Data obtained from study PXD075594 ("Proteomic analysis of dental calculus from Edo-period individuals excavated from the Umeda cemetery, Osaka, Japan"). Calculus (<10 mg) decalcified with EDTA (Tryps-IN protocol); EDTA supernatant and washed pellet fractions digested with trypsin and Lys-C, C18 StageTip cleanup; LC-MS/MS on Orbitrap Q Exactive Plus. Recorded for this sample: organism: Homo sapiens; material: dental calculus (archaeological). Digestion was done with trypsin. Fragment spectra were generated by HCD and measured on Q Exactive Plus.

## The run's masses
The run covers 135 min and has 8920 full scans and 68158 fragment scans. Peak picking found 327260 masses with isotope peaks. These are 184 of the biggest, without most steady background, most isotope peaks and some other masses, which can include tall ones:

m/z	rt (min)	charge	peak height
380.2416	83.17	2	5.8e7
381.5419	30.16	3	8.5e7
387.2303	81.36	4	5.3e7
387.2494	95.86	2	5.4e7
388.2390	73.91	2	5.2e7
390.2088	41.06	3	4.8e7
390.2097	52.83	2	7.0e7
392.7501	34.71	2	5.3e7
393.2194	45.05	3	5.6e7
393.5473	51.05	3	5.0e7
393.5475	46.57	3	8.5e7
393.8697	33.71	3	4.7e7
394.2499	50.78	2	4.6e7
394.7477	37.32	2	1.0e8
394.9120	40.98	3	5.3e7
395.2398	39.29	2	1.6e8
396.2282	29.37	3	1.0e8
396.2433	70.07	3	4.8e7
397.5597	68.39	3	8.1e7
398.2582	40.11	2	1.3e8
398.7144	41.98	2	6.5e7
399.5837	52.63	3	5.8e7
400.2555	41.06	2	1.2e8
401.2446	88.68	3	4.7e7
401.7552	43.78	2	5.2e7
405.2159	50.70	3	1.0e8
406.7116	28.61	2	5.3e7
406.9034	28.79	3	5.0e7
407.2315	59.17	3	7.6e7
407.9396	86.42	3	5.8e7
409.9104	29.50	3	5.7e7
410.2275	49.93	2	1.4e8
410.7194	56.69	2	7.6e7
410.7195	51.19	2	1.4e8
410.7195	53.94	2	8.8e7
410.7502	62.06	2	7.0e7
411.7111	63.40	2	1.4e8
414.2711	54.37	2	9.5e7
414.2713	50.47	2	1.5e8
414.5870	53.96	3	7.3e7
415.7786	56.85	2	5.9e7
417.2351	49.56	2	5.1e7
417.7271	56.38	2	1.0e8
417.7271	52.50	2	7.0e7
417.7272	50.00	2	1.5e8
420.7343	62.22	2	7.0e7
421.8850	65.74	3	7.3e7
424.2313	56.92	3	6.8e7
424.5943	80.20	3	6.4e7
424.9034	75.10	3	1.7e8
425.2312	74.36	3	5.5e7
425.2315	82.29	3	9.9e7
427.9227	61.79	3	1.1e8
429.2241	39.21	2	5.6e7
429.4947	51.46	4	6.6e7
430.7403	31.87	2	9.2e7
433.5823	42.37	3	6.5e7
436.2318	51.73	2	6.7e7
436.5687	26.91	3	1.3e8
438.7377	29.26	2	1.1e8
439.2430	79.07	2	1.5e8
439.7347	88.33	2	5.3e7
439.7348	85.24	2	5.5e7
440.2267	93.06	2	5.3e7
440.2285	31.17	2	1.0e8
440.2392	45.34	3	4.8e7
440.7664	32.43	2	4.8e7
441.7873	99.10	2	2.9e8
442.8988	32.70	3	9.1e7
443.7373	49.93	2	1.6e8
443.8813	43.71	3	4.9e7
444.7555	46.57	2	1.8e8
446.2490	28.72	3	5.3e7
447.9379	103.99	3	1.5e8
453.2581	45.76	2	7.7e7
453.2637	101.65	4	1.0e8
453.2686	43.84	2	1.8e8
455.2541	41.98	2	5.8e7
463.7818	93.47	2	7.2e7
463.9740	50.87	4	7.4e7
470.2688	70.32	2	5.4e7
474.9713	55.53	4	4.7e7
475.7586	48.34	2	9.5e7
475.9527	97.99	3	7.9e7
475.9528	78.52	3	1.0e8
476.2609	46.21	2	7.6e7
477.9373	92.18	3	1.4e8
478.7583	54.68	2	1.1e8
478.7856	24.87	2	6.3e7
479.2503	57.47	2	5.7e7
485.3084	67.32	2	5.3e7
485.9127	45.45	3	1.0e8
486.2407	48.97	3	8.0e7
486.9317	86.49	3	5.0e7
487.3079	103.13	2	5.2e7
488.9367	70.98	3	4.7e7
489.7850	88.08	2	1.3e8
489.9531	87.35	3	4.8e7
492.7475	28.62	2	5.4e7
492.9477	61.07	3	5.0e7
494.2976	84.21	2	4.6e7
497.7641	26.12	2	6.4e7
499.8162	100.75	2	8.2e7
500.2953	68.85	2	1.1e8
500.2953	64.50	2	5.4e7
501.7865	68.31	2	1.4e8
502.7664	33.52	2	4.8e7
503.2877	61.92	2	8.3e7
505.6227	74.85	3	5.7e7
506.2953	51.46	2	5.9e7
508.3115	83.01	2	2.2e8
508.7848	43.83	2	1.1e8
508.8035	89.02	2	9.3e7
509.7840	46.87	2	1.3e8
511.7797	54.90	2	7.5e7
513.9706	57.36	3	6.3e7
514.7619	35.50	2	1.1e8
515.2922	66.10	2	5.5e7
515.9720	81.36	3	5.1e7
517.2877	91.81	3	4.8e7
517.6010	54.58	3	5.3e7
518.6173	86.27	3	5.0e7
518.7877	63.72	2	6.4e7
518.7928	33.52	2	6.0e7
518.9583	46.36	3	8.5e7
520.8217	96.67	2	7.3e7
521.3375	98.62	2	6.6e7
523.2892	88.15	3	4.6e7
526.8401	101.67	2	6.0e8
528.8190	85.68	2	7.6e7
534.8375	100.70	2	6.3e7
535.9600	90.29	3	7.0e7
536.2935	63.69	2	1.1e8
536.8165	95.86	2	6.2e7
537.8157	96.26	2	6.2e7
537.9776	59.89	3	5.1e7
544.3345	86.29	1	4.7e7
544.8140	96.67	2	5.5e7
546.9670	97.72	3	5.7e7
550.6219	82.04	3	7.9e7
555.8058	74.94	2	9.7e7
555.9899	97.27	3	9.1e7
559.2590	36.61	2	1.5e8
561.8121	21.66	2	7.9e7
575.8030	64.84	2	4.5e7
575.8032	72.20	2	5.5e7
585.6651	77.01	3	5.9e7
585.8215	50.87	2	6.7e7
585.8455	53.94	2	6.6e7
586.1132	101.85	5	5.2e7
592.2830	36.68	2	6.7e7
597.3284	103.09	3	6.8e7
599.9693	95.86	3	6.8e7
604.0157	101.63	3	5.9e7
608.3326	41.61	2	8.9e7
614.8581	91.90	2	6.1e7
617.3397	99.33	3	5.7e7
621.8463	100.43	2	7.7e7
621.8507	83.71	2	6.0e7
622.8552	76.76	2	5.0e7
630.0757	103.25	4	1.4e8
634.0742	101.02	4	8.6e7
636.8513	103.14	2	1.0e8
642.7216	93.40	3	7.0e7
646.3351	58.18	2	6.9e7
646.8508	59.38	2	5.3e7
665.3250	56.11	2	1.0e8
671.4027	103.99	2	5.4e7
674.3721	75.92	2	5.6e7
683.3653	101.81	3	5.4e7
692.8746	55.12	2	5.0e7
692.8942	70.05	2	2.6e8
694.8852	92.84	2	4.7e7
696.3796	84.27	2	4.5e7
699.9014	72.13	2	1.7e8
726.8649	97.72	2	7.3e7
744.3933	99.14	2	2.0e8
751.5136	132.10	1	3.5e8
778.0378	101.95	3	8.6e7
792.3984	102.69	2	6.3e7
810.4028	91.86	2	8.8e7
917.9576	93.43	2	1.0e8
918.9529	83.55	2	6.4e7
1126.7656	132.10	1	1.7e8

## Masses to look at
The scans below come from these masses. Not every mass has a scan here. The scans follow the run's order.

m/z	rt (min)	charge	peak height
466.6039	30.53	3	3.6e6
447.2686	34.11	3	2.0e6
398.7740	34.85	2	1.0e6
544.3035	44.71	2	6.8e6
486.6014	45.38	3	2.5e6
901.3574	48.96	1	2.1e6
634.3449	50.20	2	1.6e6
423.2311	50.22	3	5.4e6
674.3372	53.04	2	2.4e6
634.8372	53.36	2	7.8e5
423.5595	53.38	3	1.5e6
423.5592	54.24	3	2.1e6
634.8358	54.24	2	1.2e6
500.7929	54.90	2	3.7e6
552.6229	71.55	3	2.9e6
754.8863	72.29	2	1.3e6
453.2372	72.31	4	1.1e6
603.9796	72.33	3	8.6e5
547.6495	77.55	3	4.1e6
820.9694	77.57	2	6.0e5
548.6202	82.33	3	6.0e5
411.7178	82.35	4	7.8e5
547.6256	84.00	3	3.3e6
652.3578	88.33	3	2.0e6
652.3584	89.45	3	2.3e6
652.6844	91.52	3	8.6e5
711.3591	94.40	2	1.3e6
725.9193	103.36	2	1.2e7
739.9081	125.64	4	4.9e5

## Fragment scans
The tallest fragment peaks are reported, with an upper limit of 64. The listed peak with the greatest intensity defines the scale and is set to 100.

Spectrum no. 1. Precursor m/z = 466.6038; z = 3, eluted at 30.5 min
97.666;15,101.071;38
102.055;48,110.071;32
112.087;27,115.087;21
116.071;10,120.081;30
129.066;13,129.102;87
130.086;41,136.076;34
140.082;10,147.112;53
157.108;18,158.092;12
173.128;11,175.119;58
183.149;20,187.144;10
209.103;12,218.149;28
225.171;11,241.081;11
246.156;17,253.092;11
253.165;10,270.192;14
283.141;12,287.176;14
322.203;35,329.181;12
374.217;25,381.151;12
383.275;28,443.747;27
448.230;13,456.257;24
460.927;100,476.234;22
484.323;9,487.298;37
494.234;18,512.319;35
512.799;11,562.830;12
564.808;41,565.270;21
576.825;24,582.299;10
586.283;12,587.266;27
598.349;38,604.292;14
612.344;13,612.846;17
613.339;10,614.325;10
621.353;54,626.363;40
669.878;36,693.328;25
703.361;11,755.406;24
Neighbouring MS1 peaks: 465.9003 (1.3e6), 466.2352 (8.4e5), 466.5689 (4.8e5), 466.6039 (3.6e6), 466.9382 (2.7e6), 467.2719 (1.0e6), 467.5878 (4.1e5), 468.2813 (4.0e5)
Interpretation: RILENERLQAR (confident, 99%)
Annotation:
175.119: y1 +R
246.156: y2 +A
374.217: y3 +Q
487.298: y4 +L
322.203: y5^2 +R
443.747: y7^2 +NE
564.808: y9^2 +LE
621.353: y10^2 +I
270.192: b2 +RI
383.275: b3 +L
512.319: b4 +E
626.363: b5 +N
755.406: b6 +E
456.257: b7^2 +R
512.799: b8^2 +L
576.825: b9^2 +Q
612.344: b10^2 +A
157.108: y1-H2O
158.092: y1-NH3
612.846: y10-NH3^2
253.165: b2-NH3
484.323: a4
460.927: prec-NH3^3
101.071: imm(Q)
102.055: imm(E)
112.087: imm(R-NH3)

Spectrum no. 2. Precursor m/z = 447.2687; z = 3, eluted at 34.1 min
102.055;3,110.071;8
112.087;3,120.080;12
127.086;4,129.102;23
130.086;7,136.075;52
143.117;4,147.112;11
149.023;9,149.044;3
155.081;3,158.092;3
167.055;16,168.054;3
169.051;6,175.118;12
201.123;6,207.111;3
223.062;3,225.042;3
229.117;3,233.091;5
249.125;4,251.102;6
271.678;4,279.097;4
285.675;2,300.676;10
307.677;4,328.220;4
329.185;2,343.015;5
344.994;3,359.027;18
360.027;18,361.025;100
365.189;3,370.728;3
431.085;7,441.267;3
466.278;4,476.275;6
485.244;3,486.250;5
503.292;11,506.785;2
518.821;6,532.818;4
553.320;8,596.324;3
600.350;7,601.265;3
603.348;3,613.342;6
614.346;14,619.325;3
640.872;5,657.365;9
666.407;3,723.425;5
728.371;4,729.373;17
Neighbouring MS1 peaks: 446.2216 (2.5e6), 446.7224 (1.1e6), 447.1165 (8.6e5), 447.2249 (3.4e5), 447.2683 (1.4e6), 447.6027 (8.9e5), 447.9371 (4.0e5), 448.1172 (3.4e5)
Interpretation: RRVSALGPGGLTR (confident, 99%)
Annotation:
175.118: y1 +R
503.292: y5
600.350: y6 +P
300.676: y6^2
657.365: y7 +G
329.185: y7^2
285.675: b5^2
370.728: b7^2 +LG
476.275: b10^2 +PGG
532.818: b11^2 +L
158.092: y1-NH3
553.320: b5-NH3
666.407: b6-NH3
723.425: b7-NH3
441.267: prec-H2O^3
112.087: imm(R-NH3)

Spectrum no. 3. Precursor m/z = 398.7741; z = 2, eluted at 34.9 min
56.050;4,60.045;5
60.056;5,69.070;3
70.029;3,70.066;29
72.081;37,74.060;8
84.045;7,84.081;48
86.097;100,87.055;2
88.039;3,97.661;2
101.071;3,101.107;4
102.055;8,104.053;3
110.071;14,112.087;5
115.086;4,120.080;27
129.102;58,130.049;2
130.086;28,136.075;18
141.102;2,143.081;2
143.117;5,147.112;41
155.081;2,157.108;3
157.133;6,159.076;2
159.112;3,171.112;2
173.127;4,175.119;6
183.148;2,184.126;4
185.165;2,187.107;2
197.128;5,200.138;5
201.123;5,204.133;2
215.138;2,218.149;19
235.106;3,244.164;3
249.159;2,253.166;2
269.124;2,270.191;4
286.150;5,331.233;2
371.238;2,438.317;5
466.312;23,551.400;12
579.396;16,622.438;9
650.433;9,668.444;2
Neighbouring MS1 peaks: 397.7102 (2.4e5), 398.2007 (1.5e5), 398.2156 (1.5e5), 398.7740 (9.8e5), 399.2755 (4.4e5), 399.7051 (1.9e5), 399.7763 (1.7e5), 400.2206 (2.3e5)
Interpretation: RIPVIAK (doubtful, 20%); alternatively RLPVIAK (doubtful, 20%); alternatively other (tentative, 60%)
Leucine and isoleucine cannot be told apart here.
Annotation, taking the likeliest candidate:
147.112: y1 +K
218.149: y2 +A
331.233: y3 +I
270.191: b2 +RI
466.312: b4 +PV
579.396: b5 +I
650.433: b6 +A
129.102: y1-H2O
130.086: y1-NH3
200.138: y2-H2O
201.123: y2-NH3
253.166: b2-NH3
438.317: a4
551.400: a5
622.438: a6
197.128: PV internal
70.066: imm(P)
72.081: imm(V)
84.081: imm(K-NH3)
86.097: imm(L/I)
101.107: imm(K)
112.087: imm(R-NH3)

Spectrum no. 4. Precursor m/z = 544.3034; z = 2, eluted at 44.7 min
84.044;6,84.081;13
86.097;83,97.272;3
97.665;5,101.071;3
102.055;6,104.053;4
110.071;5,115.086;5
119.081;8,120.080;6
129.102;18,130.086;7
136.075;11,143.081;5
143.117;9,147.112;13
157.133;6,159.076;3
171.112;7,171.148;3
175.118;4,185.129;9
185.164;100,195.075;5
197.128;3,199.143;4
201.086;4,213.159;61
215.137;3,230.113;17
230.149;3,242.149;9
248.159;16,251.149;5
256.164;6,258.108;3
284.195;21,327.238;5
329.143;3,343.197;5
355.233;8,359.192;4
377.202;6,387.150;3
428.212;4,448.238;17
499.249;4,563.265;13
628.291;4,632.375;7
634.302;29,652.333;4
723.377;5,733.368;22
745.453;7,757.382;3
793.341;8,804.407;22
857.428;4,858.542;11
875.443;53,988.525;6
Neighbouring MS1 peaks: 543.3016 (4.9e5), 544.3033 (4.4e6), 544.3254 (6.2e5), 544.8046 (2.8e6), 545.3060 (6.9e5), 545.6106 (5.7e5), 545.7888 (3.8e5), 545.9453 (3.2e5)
Interpretation: VLAAVADAETK (confident, 99%)
Annotation:
147.112: y1 +K
248.159: y2 +T
377.202: y3 +E
448.238: y4 +A
563.265: y5 +D
634.302: y6 +A
733.368: y7 +V
804.407: y8 +A
875.443: y9 +A
988.525: y10 +L
213.159: b2 +VL
284.195: b3 +A
355.233: b4 +A
129.102: y1-H2O
130.086: y1-NH3
230.149: y2-H2O
359.192: y3-H2O
857.428: y9-H2O
185.164: a2
327.238: a4
115.086: AA-CO internal
143.081: AA internal
143.117: AV-CO internal
157.133: LA-CO internal
171.112: AV internal
185.129: LA internal
201.086: AE internal
242.149: AAV internal
256.164: LAA internal
258.108: ADA internal
387.150: ADAE internal
84.044: imm(E-H2O)
84.081: imm(K-NH3)
86.097: imm(L/I)
102.055: imm(E)

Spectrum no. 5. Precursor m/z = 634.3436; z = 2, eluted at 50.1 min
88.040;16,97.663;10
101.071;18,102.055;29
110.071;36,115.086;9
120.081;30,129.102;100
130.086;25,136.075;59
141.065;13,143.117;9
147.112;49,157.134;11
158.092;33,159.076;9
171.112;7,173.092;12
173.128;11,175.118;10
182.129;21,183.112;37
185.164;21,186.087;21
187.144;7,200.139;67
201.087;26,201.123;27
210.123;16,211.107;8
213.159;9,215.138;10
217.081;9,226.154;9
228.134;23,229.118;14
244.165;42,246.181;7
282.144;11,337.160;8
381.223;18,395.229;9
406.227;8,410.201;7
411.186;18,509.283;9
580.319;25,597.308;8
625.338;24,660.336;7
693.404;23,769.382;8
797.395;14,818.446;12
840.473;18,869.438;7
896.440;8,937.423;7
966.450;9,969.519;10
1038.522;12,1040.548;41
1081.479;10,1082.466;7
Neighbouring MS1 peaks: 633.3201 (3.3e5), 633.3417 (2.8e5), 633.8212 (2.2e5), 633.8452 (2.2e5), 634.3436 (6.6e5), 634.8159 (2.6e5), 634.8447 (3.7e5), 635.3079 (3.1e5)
Interpretation: QVAEFLAQHPK (confident, 99%)
Annotation:
147.112: y1 +K
244.165: y2 +P
381.223: y3 +H
509.283: y4 +Q
580.319: y5 +A
693.404: y6 +L
840.473: y7 +F
969.519: y8 +E
1040.548: y9 +A
228.134: b2 +QV
129.102: y1-H2O
130.086: y1-NH3
226.154: y2-H2O
210.123: b2-H2O
211.107: b2-NH3
282.144: b3-NH3
410.201: b4-H2O
411.186: b4-NH3
101.071: a1
200.139: a2
625.338: prec-H2O^2
143.117: VA-CO internal
171.112: VA internal
173.092: AE-CO internal
201.087: AE internal
337.160: AQH internal
102.055: imm(E)
110.071: imm(H)
120.081: imm(F)

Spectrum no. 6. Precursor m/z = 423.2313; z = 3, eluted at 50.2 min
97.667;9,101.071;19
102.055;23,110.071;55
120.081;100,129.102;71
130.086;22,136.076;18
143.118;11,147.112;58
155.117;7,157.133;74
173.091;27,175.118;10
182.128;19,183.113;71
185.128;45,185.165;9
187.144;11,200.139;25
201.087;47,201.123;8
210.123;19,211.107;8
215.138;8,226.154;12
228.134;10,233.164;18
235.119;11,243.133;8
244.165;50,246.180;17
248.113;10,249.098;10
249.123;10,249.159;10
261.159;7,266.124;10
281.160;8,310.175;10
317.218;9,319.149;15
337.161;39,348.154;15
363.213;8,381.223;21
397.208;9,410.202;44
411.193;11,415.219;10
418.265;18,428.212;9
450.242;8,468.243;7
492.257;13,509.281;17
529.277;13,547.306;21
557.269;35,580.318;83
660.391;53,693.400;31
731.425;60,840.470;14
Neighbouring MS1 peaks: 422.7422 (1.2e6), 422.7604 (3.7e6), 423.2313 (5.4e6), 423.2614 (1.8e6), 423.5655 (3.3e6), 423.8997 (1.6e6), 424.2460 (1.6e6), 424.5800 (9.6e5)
Same neutral mass as scan 5, at another charge and at about the same time. Shared peaks include scan 5's b2, y1, y2, y3, y4, y5, y6 and y7.
Interpretation: QVAEFLAQHPK (confident, 99%)
Annotation:
147.112: y1 +K
244.165: y2 +P
381.223: y3 +H
509.281: y4 +Q
580.318: y5 +A
693.400: y6 +L
840.470: y7 +F
228.134: b2 +QV
428.212: b4 +AE
129.102: y1-H2O
130.086: y1-NH3
226.154: y2-H2O
363.213: y3-H2O
492.257: y4-NH3
210.123: b2-H2O
211.107: b2-NH3
281.160: b3-H2O
410.202: b4-H2O
557.269: b5-H2O
101.071: a1
200.139: a2
157.133: LA-CO internal
173.091: AE-CO internal
185.128: LA internal
201.087: AE internal
233.164: FL-CO internal
235.119: HP internal
261.159: FL internal
266.124: QH internal
337.161: AQH internal
348.154: AEF internal
450.242: LAQH internal
102.055: imm(E)
110.071: imm(H)
120.081: imm(F)

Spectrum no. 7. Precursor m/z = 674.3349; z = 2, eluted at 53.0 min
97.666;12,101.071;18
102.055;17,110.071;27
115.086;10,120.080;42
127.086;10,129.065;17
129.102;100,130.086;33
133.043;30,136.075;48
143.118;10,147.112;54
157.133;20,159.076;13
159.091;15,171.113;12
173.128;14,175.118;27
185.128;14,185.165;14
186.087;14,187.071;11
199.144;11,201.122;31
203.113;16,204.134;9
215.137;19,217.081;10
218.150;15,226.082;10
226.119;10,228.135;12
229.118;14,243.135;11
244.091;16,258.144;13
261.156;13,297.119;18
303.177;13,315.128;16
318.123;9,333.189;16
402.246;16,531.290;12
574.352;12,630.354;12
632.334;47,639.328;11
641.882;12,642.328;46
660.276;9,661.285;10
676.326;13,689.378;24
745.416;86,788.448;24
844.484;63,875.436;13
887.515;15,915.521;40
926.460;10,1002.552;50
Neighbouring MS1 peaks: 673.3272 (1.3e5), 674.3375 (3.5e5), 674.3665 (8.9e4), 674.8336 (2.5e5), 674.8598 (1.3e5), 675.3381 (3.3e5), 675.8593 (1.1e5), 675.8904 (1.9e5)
Interpretation: AGGC[+57.0215]SAVITEVGAR (confident, 99%)
Annotation:
175.118: y1 +R
303.177: y3 +GA
402.246: y4 +V
531.290: y5 +E
632.334: y6 +T
745.416: y7 +I
844.484: y8 +V
915.521: y9 +A
1002.552: y10 +S
129.065: b2 +AG
186.087: b3 +G
101.071: a2
228.135: VGA internal
258.144: SAV internal
102.055: imm(E)
133.043: imm(C(cam))

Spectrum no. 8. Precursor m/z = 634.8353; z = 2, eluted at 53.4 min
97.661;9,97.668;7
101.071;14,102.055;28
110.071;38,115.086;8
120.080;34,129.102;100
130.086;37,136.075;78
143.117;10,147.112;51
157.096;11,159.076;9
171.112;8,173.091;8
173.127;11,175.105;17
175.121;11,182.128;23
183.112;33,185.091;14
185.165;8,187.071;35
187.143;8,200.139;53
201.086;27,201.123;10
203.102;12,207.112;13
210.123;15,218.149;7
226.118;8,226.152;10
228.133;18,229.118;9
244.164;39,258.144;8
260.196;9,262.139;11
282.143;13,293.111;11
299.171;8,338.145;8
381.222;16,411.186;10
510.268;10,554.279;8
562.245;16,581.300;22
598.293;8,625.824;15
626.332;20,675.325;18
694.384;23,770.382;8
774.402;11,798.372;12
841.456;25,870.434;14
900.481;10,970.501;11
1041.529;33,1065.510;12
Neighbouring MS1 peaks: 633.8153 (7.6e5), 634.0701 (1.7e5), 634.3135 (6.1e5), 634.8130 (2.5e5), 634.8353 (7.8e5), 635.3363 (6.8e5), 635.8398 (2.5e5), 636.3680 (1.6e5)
Relative to scan 5, the neutral mass is about 0.98 Da heavier. Recurring here: that scan's b2, y1, y2 and y3. Moved by the same mass: scan 5's y4 to 510.268, y5 to 581.300, y6 to 694.384, y7 to 841.456, y8 to 970.501.
Interpretation: QVAEFLAQ[+0.9840]HPK (confident, 99%)
Annotation:
147.112: y1 +K
244.164: y2 +P
381.222: y3 +H
510.268: y4 +Q[+0.9840]
581.300: y5 +A
694.384: y6 +L
841.456: y7 +F
970.501: y8 +E
1041.529: y9 +A
228.133: b2 +QV
299.171: b3 +A
129.102: y1-H2O
130.086: y1-NH3
226.152: y2-H2O
210.123: b2-H2O
282.143: b3-NH3
411.186: b4-NH3
870.434: b8-H2O
101.071: a1
200.139: a2
625.824: prec-H2O^2
143.117: VA-CO internal
171.112: VA internal
173.091: AE-CO internal
201.086: AE internal
338.145: AQ[+0.9840]H internal
102.055: imm(E)
110.071: imm(H)
120.080: imm(F)

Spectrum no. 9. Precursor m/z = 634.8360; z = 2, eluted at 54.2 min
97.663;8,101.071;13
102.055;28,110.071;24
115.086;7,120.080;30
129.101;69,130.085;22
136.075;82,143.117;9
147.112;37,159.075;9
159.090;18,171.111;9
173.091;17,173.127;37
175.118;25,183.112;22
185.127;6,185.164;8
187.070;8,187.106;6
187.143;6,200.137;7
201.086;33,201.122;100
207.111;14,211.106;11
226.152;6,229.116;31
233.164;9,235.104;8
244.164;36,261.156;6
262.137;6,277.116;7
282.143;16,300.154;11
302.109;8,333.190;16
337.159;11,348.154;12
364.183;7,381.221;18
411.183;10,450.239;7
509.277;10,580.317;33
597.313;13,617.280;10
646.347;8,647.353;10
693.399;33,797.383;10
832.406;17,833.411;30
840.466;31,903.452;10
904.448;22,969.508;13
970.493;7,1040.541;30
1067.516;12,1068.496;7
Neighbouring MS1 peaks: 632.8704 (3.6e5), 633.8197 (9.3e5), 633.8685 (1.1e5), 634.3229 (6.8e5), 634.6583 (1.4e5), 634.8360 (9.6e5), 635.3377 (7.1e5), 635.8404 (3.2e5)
The same precursor as scan 8. A modification may sit on another residue here, which would move the fragments between the two sites. The peaks in common include that scan's y1, y2 and y3.
Interpretation: Q[+0.9840]VAEFLAQHPK (confident, 99%)
Annotation:
147.112: y1 +K
244.164: y2 +P
381.221: y3 +H
509.277: y4 +Q
580.317: y5 +A
693.399: y6 +L
840.466: y7 +F
969.508: y8 +E
1040.541: y9 +A
229.116: b2 +Q[+0.9840]V
300.154: b3 +A
129.101: y1-H2O
130.085: y1-NH3
226.152: y2-H2O
211.106: b2-H2O
282.143: b3-H2O
411.183: b4-H2O
102.055: a1
201.122: a2
143.117: VA-CO internal
171.111: VA internal
173.091: AE-CO internal
185.127: LA internal
201.086: AE internal
233.164: FL-CO internal
261.156: FL internal
277.116: EF internal
337.159: AQH internal
348.154: AEF internal
450.239: LAQH internal
101.071: imm(Q)
110.071: imm(H)
120.080: imm(F)

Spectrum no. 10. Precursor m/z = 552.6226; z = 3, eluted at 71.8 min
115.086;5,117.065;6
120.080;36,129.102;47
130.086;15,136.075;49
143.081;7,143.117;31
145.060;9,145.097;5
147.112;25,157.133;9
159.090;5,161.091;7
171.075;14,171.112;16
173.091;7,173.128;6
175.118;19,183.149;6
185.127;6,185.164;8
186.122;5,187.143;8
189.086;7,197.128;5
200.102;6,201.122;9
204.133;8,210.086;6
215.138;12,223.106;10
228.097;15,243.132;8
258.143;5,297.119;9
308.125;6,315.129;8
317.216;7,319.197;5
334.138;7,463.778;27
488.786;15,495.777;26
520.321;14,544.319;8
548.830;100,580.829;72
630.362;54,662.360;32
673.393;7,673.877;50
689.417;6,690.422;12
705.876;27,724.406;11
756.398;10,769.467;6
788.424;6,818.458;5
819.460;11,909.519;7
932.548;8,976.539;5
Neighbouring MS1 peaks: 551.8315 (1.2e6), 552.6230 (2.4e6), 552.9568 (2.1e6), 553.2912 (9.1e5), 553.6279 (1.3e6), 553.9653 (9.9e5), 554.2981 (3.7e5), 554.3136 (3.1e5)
Interpretation: GSTSYGIGM[+15.9949]GLARITR (fairly confident, 90%)
Annotation:
175.118: y1 +R
495.777: y9^2
580.829: y11^2 +GI
662.360: y12^2 +Y
705.876: y13^2 +S
756.398: y14^2 +T
145.060: b2 +GS
186.122: y3-H2O^2
769.467: y7-NH3
463.778: y9-CH4SO^2
548.830: y11-CH4SO^2
630.362: y12-CH4SO^2
673.877: y13-CH4SO^2
724.406: y14-CH4SO^2
228.097: b3-H2O
315.129: b4-H2O
117.065: a2
308.125: SYG internal
136.075: imm(Y)

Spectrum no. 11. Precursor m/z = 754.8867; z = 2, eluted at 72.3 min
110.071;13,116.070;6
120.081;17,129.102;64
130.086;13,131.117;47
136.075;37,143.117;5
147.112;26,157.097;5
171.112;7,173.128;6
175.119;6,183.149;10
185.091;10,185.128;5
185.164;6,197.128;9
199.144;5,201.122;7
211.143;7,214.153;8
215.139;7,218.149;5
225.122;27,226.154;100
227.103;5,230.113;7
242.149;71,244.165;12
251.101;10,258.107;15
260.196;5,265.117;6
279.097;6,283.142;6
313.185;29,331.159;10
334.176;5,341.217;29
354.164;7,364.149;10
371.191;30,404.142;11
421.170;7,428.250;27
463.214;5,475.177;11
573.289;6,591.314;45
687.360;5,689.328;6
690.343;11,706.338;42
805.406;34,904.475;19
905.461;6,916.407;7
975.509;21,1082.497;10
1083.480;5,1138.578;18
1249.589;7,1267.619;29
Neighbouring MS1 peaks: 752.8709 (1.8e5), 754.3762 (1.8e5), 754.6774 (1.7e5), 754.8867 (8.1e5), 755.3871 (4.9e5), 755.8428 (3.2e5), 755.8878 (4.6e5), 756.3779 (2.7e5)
Interpretation: LQEYAVVDYSPKP (confident, 99%)
Annotation:
116.070: y1 +P
244.165: y2 +K
341.217: y3 +P
428.250: y4 +S
591.314: y5 +Y
706.338: y6 +D
805.406: y7 +V
904.475: y8 +V
975.509: y9 +A
1138.578: y10 +Y
1267.619: y11 +E
242.149: b2 +LQ
371.191: b3 +E
226.154: y2-H2O
689.328: y12-H2O^2
225.122: b2-NH3
354.164: b3-NH3
214.153: a2
143.117: AV-CO internal
157.097: SP-CO internal
171.112: AV internal
185.091: SP internal
199.144: VV internal
230.113: QE-CO internal
251.101: YS internal
258.107: QE internal
279.097: DY internal
313.185: SPK internal
334.176: YAV internal
364.149: EYA internal
421.170: QEY internal
463.214: EYAV internal
136.075: imm(Y)

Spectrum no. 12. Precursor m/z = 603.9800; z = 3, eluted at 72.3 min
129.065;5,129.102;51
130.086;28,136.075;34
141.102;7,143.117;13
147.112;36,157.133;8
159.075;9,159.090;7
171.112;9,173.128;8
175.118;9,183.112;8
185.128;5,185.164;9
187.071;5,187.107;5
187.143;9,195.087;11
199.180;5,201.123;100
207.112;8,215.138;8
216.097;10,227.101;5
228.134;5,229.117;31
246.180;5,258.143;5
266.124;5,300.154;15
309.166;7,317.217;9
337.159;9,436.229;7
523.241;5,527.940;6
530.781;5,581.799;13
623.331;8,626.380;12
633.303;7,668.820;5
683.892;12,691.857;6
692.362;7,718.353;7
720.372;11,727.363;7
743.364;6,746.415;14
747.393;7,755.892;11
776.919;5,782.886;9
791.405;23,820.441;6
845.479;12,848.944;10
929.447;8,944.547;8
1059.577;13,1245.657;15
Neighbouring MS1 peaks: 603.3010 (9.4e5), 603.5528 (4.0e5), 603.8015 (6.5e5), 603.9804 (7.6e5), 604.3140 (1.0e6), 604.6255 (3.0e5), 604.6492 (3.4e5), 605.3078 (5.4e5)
Interpretation: DIAAGHWDVVSARDAVK (confident, 99%)
Annotation:
147.112: y1 +K
246.180: y2 +V
317.217: y3 +A
746.415: y7
845.479: y8 +V
944.547: y9 +V
1059.577: y10 +D
1245.657: y11 +W
623.331: y11^2
691.857: y12^2 +H
720.372: y13^2 +G
755.892: y14^2 +A
791.405: y15^2 +A
527.940: y15^3
229.117: b2 +DI
300.154: b3 +A
782.886: b15^2
129.102: y1-H2O
130.086: y1-NH3
201.123: a2
129.065: AG internal
143.117: AV-CO internal
157.133: IA-CO internal
159.075: SA internal
171.112: AV internal
185.128: IA internal
187.071: DA internal
187.107: VS internal
195.087: GH internal
258.143: VSA internal
266.124: AGH internal
337.159: AAGH internal
159.090: imm(W)
692.362: y12^2 13C

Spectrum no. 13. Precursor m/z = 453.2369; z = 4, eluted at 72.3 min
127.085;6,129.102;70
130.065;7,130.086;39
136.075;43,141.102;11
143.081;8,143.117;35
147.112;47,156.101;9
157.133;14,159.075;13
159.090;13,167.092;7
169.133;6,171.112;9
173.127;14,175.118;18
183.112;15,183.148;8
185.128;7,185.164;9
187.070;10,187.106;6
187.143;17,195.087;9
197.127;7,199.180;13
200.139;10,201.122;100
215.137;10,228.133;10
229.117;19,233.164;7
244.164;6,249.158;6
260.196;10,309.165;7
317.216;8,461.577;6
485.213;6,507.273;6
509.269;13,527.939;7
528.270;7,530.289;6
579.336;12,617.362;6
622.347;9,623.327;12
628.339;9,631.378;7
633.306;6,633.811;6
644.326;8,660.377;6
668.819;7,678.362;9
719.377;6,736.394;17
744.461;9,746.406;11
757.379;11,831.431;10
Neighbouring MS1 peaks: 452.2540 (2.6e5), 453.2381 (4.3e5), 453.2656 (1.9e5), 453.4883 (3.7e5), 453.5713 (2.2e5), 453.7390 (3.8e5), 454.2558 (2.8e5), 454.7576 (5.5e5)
Same neutral mass as scan 12, in a different charge state and at about the same time. The peaks in common include scan 12's b2, y1, y3, y7, y11^2 and y15^3.
Interpretation: DIAAGHWDVVSARDAVK (fairly confident, 90%)
Annotation:
147.112: y1 +K
317.216: y3 +AV
746.406: y7
530.289: y10^2 +DVV
623.327: y11^2 +W
461.577: y12^3 +H
527.939: y15^3 +AAG
229.117: b2 +DI
129.102: y1-H2O
130.086: y1-NH3
201.122: a2
159.090: imm(W)
528.270: y15^3 13C

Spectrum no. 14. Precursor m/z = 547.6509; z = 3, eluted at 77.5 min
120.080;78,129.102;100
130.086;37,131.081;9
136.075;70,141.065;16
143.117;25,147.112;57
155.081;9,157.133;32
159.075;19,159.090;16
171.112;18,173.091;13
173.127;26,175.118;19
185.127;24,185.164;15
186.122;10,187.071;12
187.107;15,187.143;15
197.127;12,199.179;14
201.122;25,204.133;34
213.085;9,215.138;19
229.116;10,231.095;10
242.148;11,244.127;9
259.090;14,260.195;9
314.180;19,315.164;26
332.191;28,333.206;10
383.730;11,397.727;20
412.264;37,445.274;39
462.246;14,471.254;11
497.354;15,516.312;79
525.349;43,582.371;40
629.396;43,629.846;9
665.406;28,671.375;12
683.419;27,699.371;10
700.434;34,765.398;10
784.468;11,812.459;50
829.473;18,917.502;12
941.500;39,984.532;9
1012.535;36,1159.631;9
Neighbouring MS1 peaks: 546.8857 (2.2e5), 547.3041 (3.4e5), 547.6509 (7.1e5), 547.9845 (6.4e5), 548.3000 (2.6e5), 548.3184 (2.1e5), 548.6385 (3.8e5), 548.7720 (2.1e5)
Interpretation: RLAAIGTEEALALQGK (confident, 99%)
Annotation:
147.112: y1 +K
204.133: y2 +G
332.191: y3 +Q
445.274: y4 +L
516.312: y5 +A
629.396: y6 +L
700.434: y7 +A
829.473: y8 +E
412.264: b4
525.349: b5 +I
582.371: b6 +G
683.419: b7 +T
812.459: b8 +E
941.500: b9 +E
471.254: b9^2
1012.535: b10 +A
129.102: y1-H2O
130.086: y1-NH3
186.122: y2-H2O
187.107: y2-NH3
314.180: y3-H2O
315.164: y3-NH3
665.406: b7-H2O
333.206: b7-H2O^2
397.727: b8-H2O^2
462.246: b9-H2O^2
497.354: a5
784.468: a8
131.081: GT-CO internal
141.065: GT-H2O internal
143.117: IG-CO internal
157.133: LA-CO internal
159.075: GT internal
171.112: IG internal
185.127: LA internal
213.085: TE-H2O internal
231.095: TE internal
242.148: LQ internal
259.090: EE internal

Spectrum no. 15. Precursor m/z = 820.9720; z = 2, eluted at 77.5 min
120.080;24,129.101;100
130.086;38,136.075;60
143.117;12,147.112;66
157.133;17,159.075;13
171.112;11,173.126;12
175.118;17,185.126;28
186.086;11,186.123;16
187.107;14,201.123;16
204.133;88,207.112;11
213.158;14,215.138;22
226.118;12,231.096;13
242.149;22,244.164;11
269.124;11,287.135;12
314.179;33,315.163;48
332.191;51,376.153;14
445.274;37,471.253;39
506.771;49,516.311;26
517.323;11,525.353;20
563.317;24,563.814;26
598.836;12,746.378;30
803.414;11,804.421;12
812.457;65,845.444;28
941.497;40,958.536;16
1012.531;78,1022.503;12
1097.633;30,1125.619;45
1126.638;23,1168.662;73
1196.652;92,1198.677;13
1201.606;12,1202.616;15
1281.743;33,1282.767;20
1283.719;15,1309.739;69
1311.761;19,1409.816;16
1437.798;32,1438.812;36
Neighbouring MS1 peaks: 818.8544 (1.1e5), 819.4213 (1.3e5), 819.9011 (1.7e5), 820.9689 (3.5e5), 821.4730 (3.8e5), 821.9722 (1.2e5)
The same neutral mass as scan 14, in a different charge state and at about the same time. The peaks in common include scan 14's b9, b9^2, b10, y1, y2, y3, y4 and y5.
Interpretation: RLAAIGTEEALALQGK (confident, 99%)
Annotation:
147.112: y1 +K
204.133: y2 +G
332.191: y3 +Q
445.274: y4 +L
516.311: y5 +A
525.353: b5
812.457: b8 +GTE
941.497: b9 +E
471.253: b9^2
1012.531: b10 +A
506.771: b10^2
1125.619: b11 +L
563.317: b11^2
1196.652: b12 +A
598.836: b12^2
1309.739: b13 +L
1437.798: b14 +Q
129.101: y1-H2O
130.086: y1-NH3
186.123: y2-H2O
187.107: y2-NH3
314.179: y3-H2O
315.163: y3-NH3
1168.662: a12
1281.743: a13
143.117: IG-CO internal
157.133: LA-CO internal
159.075: GT internal
171.112: IG internal
185.126: LA internal
186.086: QG internal
231.096: TE internal
242.149: LQ internal
563.814: b11^2 13C
1438.812: b14 13C

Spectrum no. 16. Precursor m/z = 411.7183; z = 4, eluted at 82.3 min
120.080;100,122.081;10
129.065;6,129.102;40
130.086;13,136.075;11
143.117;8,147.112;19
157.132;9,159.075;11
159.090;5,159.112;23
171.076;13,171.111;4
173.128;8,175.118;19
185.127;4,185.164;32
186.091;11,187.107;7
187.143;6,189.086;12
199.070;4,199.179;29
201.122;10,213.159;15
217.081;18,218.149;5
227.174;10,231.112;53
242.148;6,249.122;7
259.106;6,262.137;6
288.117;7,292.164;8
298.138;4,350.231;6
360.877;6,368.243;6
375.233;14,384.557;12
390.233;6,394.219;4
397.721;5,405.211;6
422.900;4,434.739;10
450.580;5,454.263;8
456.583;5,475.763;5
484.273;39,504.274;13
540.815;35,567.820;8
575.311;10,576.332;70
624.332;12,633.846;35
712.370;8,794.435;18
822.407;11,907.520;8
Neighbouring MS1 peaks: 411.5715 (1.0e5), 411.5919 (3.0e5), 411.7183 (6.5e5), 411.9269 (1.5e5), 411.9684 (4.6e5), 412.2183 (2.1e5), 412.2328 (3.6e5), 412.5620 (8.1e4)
Interpretation: EFTDALVRHAESLR (confident, 99%)
Annotation:
175.118: y1 +R
375.233: y3 +SL
504.274: y4 +E
575.311: y5 +A
712.370: y6 +H
434.739: y7^2 +R
484.273: y8^2 +V
540.815: y9^2 +L
360.877: y9^3
576.332: y10^2 +A
384.557: y10^3
633.846: y11^2 +D
422.900: y11^3
456.583: y12^3 +T
475.763: y8-NH3^2
567.820: y10-NH3^2
259.106: b2-H2O
249.122: a2
157.132: AL-CO internal
173.128: SL-CO internal
185.127: AL internal
185.164: LV-CO internal
189.086: TD-CO internal
199.070: TD-H2O internal
201.122: SL internal
213.159: LV internal
217.081: TD internal
288.117: TDA internal
120.080: imm(F)

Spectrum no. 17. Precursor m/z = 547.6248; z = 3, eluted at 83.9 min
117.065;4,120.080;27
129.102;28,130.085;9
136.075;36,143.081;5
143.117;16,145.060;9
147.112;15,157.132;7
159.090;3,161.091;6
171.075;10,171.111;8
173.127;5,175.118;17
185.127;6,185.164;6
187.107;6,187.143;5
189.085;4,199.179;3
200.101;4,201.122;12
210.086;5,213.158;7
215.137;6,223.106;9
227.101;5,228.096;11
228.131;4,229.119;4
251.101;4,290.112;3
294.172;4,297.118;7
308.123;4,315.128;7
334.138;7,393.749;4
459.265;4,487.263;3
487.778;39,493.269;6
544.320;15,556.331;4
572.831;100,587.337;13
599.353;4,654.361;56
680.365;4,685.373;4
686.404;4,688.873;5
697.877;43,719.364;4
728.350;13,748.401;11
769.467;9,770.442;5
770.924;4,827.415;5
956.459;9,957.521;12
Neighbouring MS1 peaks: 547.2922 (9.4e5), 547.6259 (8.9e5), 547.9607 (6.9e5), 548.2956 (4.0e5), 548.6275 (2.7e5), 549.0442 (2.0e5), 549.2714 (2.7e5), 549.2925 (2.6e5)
Interpretation: GSTSYGIGMGLARITR as its M+1 isotope (confident, 99%)
Annotation:
175.118: y1 +R
393.749: y7^2
459.265: y8^2 +M
487.778: y9^2 +G
544.320: y10^2 +I
572.831: y11^2 +G
654.361: y12^2 +Y
697.877: y13^2 +S
748.401: y14^2 +T
145.060: b2 +GS
599.353: y5-NH3
769.467: y7-NH3
957.521: y9-NH3
688.873: y13-H2O^2
228.096: b3-H2O
315.128: b4-H2O
117.065: a2
143.117: GI-CO internal
157.132: LA-CO internal
161.091: ST-CO internal
171.075: ST-H2O internal
171.111: GI internal
185.127: LA internal
187.143: IT-CO internal
189.085: ST internal
215.137: IT internal
223.106: SY-CO internal
228.131: GIG internal
251.101: SY internal
290.112: SYG-H2O internal
308.123: SYG internal
136.075: imm(Y)

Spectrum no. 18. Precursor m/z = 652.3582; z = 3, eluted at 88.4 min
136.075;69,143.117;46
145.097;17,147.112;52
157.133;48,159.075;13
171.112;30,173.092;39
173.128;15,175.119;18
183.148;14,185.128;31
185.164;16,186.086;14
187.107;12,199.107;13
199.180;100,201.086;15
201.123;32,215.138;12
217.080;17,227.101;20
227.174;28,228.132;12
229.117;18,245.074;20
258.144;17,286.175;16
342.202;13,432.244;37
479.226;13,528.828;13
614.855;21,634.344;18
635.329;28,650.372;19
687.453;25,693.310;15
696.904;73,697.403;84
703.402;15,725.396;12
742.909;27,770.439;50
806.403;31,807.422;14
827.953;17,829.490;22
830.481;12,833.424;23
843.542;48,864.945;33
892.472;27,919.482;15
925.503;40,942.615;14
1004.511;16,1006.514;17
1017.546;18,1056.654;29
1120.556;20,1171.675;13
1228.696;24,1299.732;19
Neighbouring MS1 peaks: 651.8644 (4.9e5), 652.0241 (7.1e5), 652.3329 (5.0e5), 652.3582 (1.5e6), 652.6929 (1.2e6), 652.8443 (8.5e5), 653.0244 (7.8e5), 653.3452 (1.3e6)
Interpretation: LLDEGQAGDNVGVLLRGTK (confident, 99%)
Annotation:
147.112: y1 +K
687.453: y6
843.542: y8 +GV
942.615: y9 +V
1056.654: y10 +N
528.828: y10^2
1171.675: y11 +D
1228.696: y12 +G
614.855: y12^2
1299.732: y13 +A
650.372: y13^2
742.909: y15^2 +GQ
864.945: y17^2 +DE
227.174: b2 +LL
342.202: b3 +D
199.180: a2

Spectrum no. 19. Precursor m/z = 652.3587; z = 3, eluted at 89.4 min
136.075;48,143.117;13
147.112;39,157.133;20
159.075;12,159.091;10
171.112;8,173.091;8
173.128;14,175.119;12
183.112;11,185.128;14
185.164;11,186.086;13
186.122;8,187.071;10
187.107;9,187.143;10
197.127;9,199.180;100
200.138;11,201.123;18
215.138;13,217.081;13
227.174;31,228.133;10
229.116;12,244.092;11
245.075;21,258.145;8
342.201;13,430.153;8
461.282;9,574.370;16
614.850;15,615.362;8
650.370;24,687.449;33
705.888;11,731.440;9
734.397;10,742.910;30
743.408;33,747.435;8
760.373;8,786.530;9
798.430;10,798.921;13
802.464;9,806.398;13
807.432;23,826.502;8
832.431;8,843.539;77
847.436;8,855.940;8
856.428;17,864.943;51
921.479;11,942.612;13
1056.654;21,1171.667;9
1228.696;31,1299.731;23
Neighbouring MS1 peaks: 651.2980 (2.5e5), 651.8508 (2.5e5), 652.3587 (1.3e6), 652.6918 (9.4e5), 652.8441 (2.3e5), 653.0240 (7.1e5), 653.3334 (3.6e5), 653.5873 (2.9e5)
The same precursor as scan 18. Shared peaks include scan 18's y10, y11, y12, y12^2, y13, y13^2, y15^2 and y17^2.
Interpretation: LLDEGQAGDNVGVLLRGTK (confident, 99%)
Annotation:
147.112: y1 +K
461.282: y4 +RGT
574.370: y5 +L
687.449: y6 +L
843.539: y8 +GV
942.612: y9 +V
1056.654: y10 +N
1171.667: y11 +D
1228.696: y12 +G
614.850: y12^2
1299.731: y13 +A
650.370: y13^2
742.910: y15^2 +GQ
807.432: y16^2 +E
864.943: y17^2 +D
921.479: y18^2 +L
227.174: b2 +LL
342.201: b3 +D
705.888: y14-NH3^2
734.397: y15-NH3^2
798.430: y16-H2O^2
798.921: y16-NH3^2
855.940: y17-H2O^2
856.428: y17-NH3^2
199.180: a2
159.075: GT internal
186.086: GQ internal
187.071: EG internal
201.123: LD-CO internal
217.081: DE-CO internal
229.116: LD internal
244.092: AGD internal
245.075: DE internal
430.153: DEGQ internal
743.408: y15^2 13C

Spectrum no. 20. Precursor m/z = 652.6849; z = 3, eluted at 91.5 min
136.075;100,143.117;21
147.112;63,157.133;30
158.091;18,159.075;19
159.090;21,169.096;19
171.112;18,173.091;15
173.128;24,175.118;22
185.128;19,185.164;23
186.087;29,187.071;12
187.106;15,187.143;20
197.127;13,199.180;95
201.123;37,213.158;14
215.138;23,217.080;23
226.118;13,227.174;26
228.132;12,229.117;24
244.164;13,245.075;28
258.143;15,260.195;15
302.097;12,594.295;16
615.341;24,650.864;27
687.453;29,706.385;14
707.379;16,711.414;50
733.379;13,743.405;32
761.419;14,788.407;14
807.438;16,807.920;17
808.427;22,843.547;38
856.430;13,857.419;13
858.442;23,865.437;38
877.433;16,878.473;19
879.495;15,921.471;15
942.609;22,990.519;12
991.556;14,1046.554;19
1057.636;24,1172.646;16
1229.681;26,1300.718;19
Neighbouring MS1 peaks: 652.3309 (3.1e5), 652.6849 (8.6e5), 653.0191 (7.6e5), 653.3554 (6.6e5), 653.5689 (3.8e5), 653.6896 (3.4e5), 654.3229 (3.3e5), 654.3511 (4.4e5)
Relative to scan 19, the neutral mass is about 0.98 Da heavier. Recurring here: that scan's b2, y1, y6, y8 and y9. Shifted by that mass, divided by the ion's charge: that scan's y10 to 1057.636, y11 to 1172.646, y12 to 1229.681, y12^2 to 615.341, y13 to 1300.718.
Interpretation: LLDEGQAGDN[+0.9840]VGVLLRGTK (confident, 99%)
Annotation:
147.112: y1 +K
687.453: y6
843.547: y8 +GV
942.609: y9 +V
1057.636: y10 +N[+0.9840]
1172.646: y11 +D
1229.681: y12 +G
615.341: y12^2
1300.718: y13 +A
650.864: y13^2
743.405: y15^2 +GQ
807.920: y16^2 +E
865.437: y17^2 +D
227.174: b2 +LL
706.385: y14-NH3^2
856.430: y17-H2O^2
199.180: a2
302.097: DEG internal
808.427: y16^2 13C

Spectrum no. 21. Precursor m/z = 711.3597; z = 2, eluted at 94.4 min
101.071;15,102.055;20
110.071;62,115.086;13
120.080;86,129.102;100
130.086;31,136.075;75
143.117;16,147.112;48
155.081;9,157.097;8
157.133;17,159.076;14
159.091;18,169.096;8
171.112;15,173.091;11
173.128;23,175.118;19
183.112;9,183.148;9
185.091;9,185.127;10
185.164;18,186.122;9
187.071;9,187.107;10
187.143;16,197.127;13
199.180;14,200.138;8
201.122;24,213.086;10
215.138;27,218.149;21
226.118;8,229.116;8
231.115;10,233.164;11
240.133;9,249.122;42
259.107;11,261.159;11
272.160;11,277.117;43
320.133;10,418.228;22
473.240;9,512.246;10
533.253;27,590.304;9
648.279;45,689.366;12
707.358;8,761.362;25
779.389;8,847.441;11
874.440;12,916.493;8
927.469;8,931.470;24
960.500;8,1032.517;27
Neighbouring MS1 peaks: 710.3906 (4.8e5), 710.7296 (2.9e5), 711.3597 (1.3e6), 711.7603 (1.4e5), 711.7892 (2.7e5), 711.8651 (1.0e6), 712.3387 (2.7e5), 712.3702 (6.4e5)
Interpretation: EFITGLIDDAEAK (confident, 99%)
Annotation:
147.112: y1 +K
218.149: y2 +A
418.228: y4 +AE
533.253: y5 +D
648.279: y6 +D
761.362: y7 +I
874.440: y8 +L
931.470: y9 +G
1032.517: y10 +T
277.117: b2 +EF
129.102: y1-H2O
130.086: y1-NH3
200.138: y2-H2O
201.122: y2-NH3
259.107: b2-H2O
473.240: b4-H2O
102.055: a1
249.122: a2
143.117: GL-CO internal
159.076: TG internal
171.112: GL internal
187.071: DA internal
187.143: IT-CO internal
197.127: IT-H2O internal
215.138: IT internal
229.116: ID internal
233.164: FI-CO internal
261.159: FI internal
272.160: ITG internal
120.080: imm(F)

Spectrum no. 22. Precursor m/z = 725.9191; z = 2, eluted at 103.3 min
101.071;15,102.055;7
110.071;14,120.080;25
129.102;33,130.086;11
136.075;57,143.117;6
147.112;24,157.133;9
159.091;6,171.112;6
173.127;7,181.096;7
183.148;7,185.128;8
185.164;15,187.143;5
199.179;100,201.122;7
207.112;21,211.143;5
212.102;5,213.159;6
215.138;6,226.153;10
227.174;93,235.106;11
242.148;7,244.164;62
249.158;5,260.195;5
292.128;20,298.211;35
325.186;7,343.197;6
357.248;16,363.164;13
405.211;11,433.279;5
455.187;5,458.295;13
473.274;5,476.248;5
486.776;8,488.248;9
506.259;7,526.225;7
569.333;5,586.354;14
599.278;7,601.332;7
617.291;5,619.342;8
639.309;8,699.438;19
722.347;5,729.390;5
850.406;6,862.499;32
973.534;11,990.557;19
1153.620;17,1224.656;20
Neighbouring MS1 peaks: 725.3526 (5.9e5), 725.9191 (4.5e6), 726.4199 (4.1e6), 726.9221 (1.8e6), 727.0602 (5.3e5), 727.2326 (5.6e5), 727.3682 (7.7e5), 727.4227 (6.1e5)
Interpretation: LLAYQYLQTLPK (confident, 99%)
Annotation:
147.112: y1 +K
244.164: y2 +P
357.248: y3 +L
458.295: y4 +T
586.354: y5 +Q
699.438: y6 +L
862.499: y7 +Y
990.557: y8 +Q
1153.620: y9 +Y
1224.656: y10 +A
227.174: b2 +LL
298.211: b3 +A
129.102: y1-H2O
130.086: y1-NH3
226.153: y2-H2O
973.534: y8-NH3
486.776: y8-H2O^2
199.179: a2
157.133: LA-CO internal
183.148: LP-CO internal
185.128: LA internal
187.143: TL-CO internal
207.112: AY-CO internal
211.143: LP internal
215.138: TL internal
235.106: AY internal
242.148: LQ internal
292.128: YQ internal
325.186: LQT-H2O internal
343.197: LQT internal
363.164: AYQ internal
405.211: QYL internal
455.187: YQY internal
476.248: LAYQ internal
506.259: YLQT internal
526.225: AYQY internal
101.071: imm(Q)
136.075: imm(Y)

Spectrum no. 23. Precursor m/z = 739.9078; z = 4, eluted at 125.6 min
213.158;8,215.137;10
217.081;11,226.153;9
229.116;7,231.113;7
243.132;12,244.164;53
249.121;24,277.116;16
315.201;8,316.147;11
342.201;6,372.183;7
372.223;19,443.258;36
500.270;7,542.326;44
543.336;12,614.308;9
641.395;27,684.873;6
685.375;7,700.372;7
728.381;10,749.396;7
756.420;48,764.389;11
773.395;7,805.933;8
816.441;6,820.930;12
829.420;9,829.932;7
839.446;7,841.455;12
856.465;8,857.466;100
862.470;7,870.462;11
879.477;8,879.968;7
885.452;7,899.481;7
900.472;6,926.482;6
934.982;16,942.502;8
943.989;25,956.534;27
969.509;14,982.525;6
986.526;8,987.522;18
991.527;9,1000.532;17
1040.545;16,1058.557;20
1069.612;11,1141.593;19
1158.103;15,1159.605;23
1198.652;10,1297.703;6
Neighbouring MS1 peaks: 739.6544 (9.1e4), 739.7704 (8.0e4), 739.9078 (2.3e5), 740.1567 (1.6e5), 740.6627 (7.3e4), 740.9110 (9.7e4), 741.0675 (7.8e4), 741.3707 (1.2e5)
Interpretation: EFIEALRGAATKEELVELVTDVVAGAPK as its M+1 isotope (confident, 99%)
Annotation:
244.164: y2 +PK
315.201: y3 +A
372.223: y4 +G
443.258: y5 +A
542.326: y6 +V
641.395: y7 +V
756.420: y8 +D
857.466: y9 +T
956.534: y10 +V
1069.612: y11 +L
1198.652: y12 +E
277.116: b2 +EF
987.522: b9
1058.557: b10 +A
1159.605: b11 +T
773.395: b14^2 +KEE
829.932: b15^2 +L
879.477: b16^2 +V
943.989: b17^2 +E
1000.532: b18^2 +L
1158.103: b21^2 +VTD
226.153: y2-H2O
841.455: b7-H2O
969.509: b9-H2O
1040.545: b10-H2O
1141.593: b11-H2O
764.389: b14-H2O^2
820.930: b15-H2O^2
870.462: b16-H2O^2
934.982: b17-H2O^2
991.527: b18-H2O^2
249.121: a2
213.158: LV internal
215.137: IE-CO internal
217.081: TD internal
229.116: VE internal
243.132: IE internal
316.147: VTD internal
342.201: ELV internal
500.270: KEEL internal

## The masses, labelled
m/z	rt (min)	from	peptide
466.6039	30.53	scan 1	RILENERLQAR
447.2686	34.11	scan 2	RRVSALGPGGLTR
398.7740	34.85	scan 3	RIPVIAK (only a guess)
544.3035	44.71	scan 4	VLAAVADAETK
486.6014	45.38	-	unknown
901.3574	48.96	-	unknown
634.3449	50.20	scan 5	QVAEFLAQHPK
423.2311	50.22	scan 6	QVAEFLAQHPK
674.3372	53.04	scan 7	AGGC[+57.0215]SAVITEVGAR
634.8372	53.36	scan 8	QVAEFLAQ[+0.9840]HPK
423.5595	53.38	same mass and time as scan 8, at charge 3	QVAEFLAQ[+0.9840]HPK
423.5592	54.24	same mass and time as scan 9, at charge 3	Q[+0.9840]VAEFLAQHPK
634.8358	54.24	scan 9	Q[+0.9840]VAEFLAQHPK
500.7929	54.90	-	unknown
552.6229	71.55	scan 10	GSTSYGIGM[+15.9949]GLARITR
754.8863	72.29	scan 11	LQEYAVVDYSPKP
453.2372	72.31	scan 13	DIAAGHWDVVSARDAVK
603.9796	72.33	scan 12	DIAAGHWDVVSARDAVK
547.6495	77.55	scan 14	RLAAIGTEEALALQGK
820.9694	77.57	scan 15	RLAAIGTEEALALQGK
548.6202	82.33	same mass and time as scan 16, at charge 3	EFTDALVRHAESLR
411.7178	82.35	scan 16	EFTDALVRHAESLR
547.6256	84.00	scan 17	GSTSYGIGMGLARITR as its M+1 isotope
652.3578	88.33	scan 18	LLDEGQAGDNVGVLLRGTK
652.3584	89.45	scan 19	LLDEGQAGDNVGVLLRGTK
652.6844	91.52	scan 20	LLDEGQAGDN[+0.9840]VGVLLRGTK
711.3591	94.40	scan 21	EFITGLIDDAEAK
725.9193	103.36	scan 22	LLAYQYLQTLPK
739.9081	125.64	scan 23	EFIEALRGAATKEELVELVTDVVAGAPK as its M+1 isotope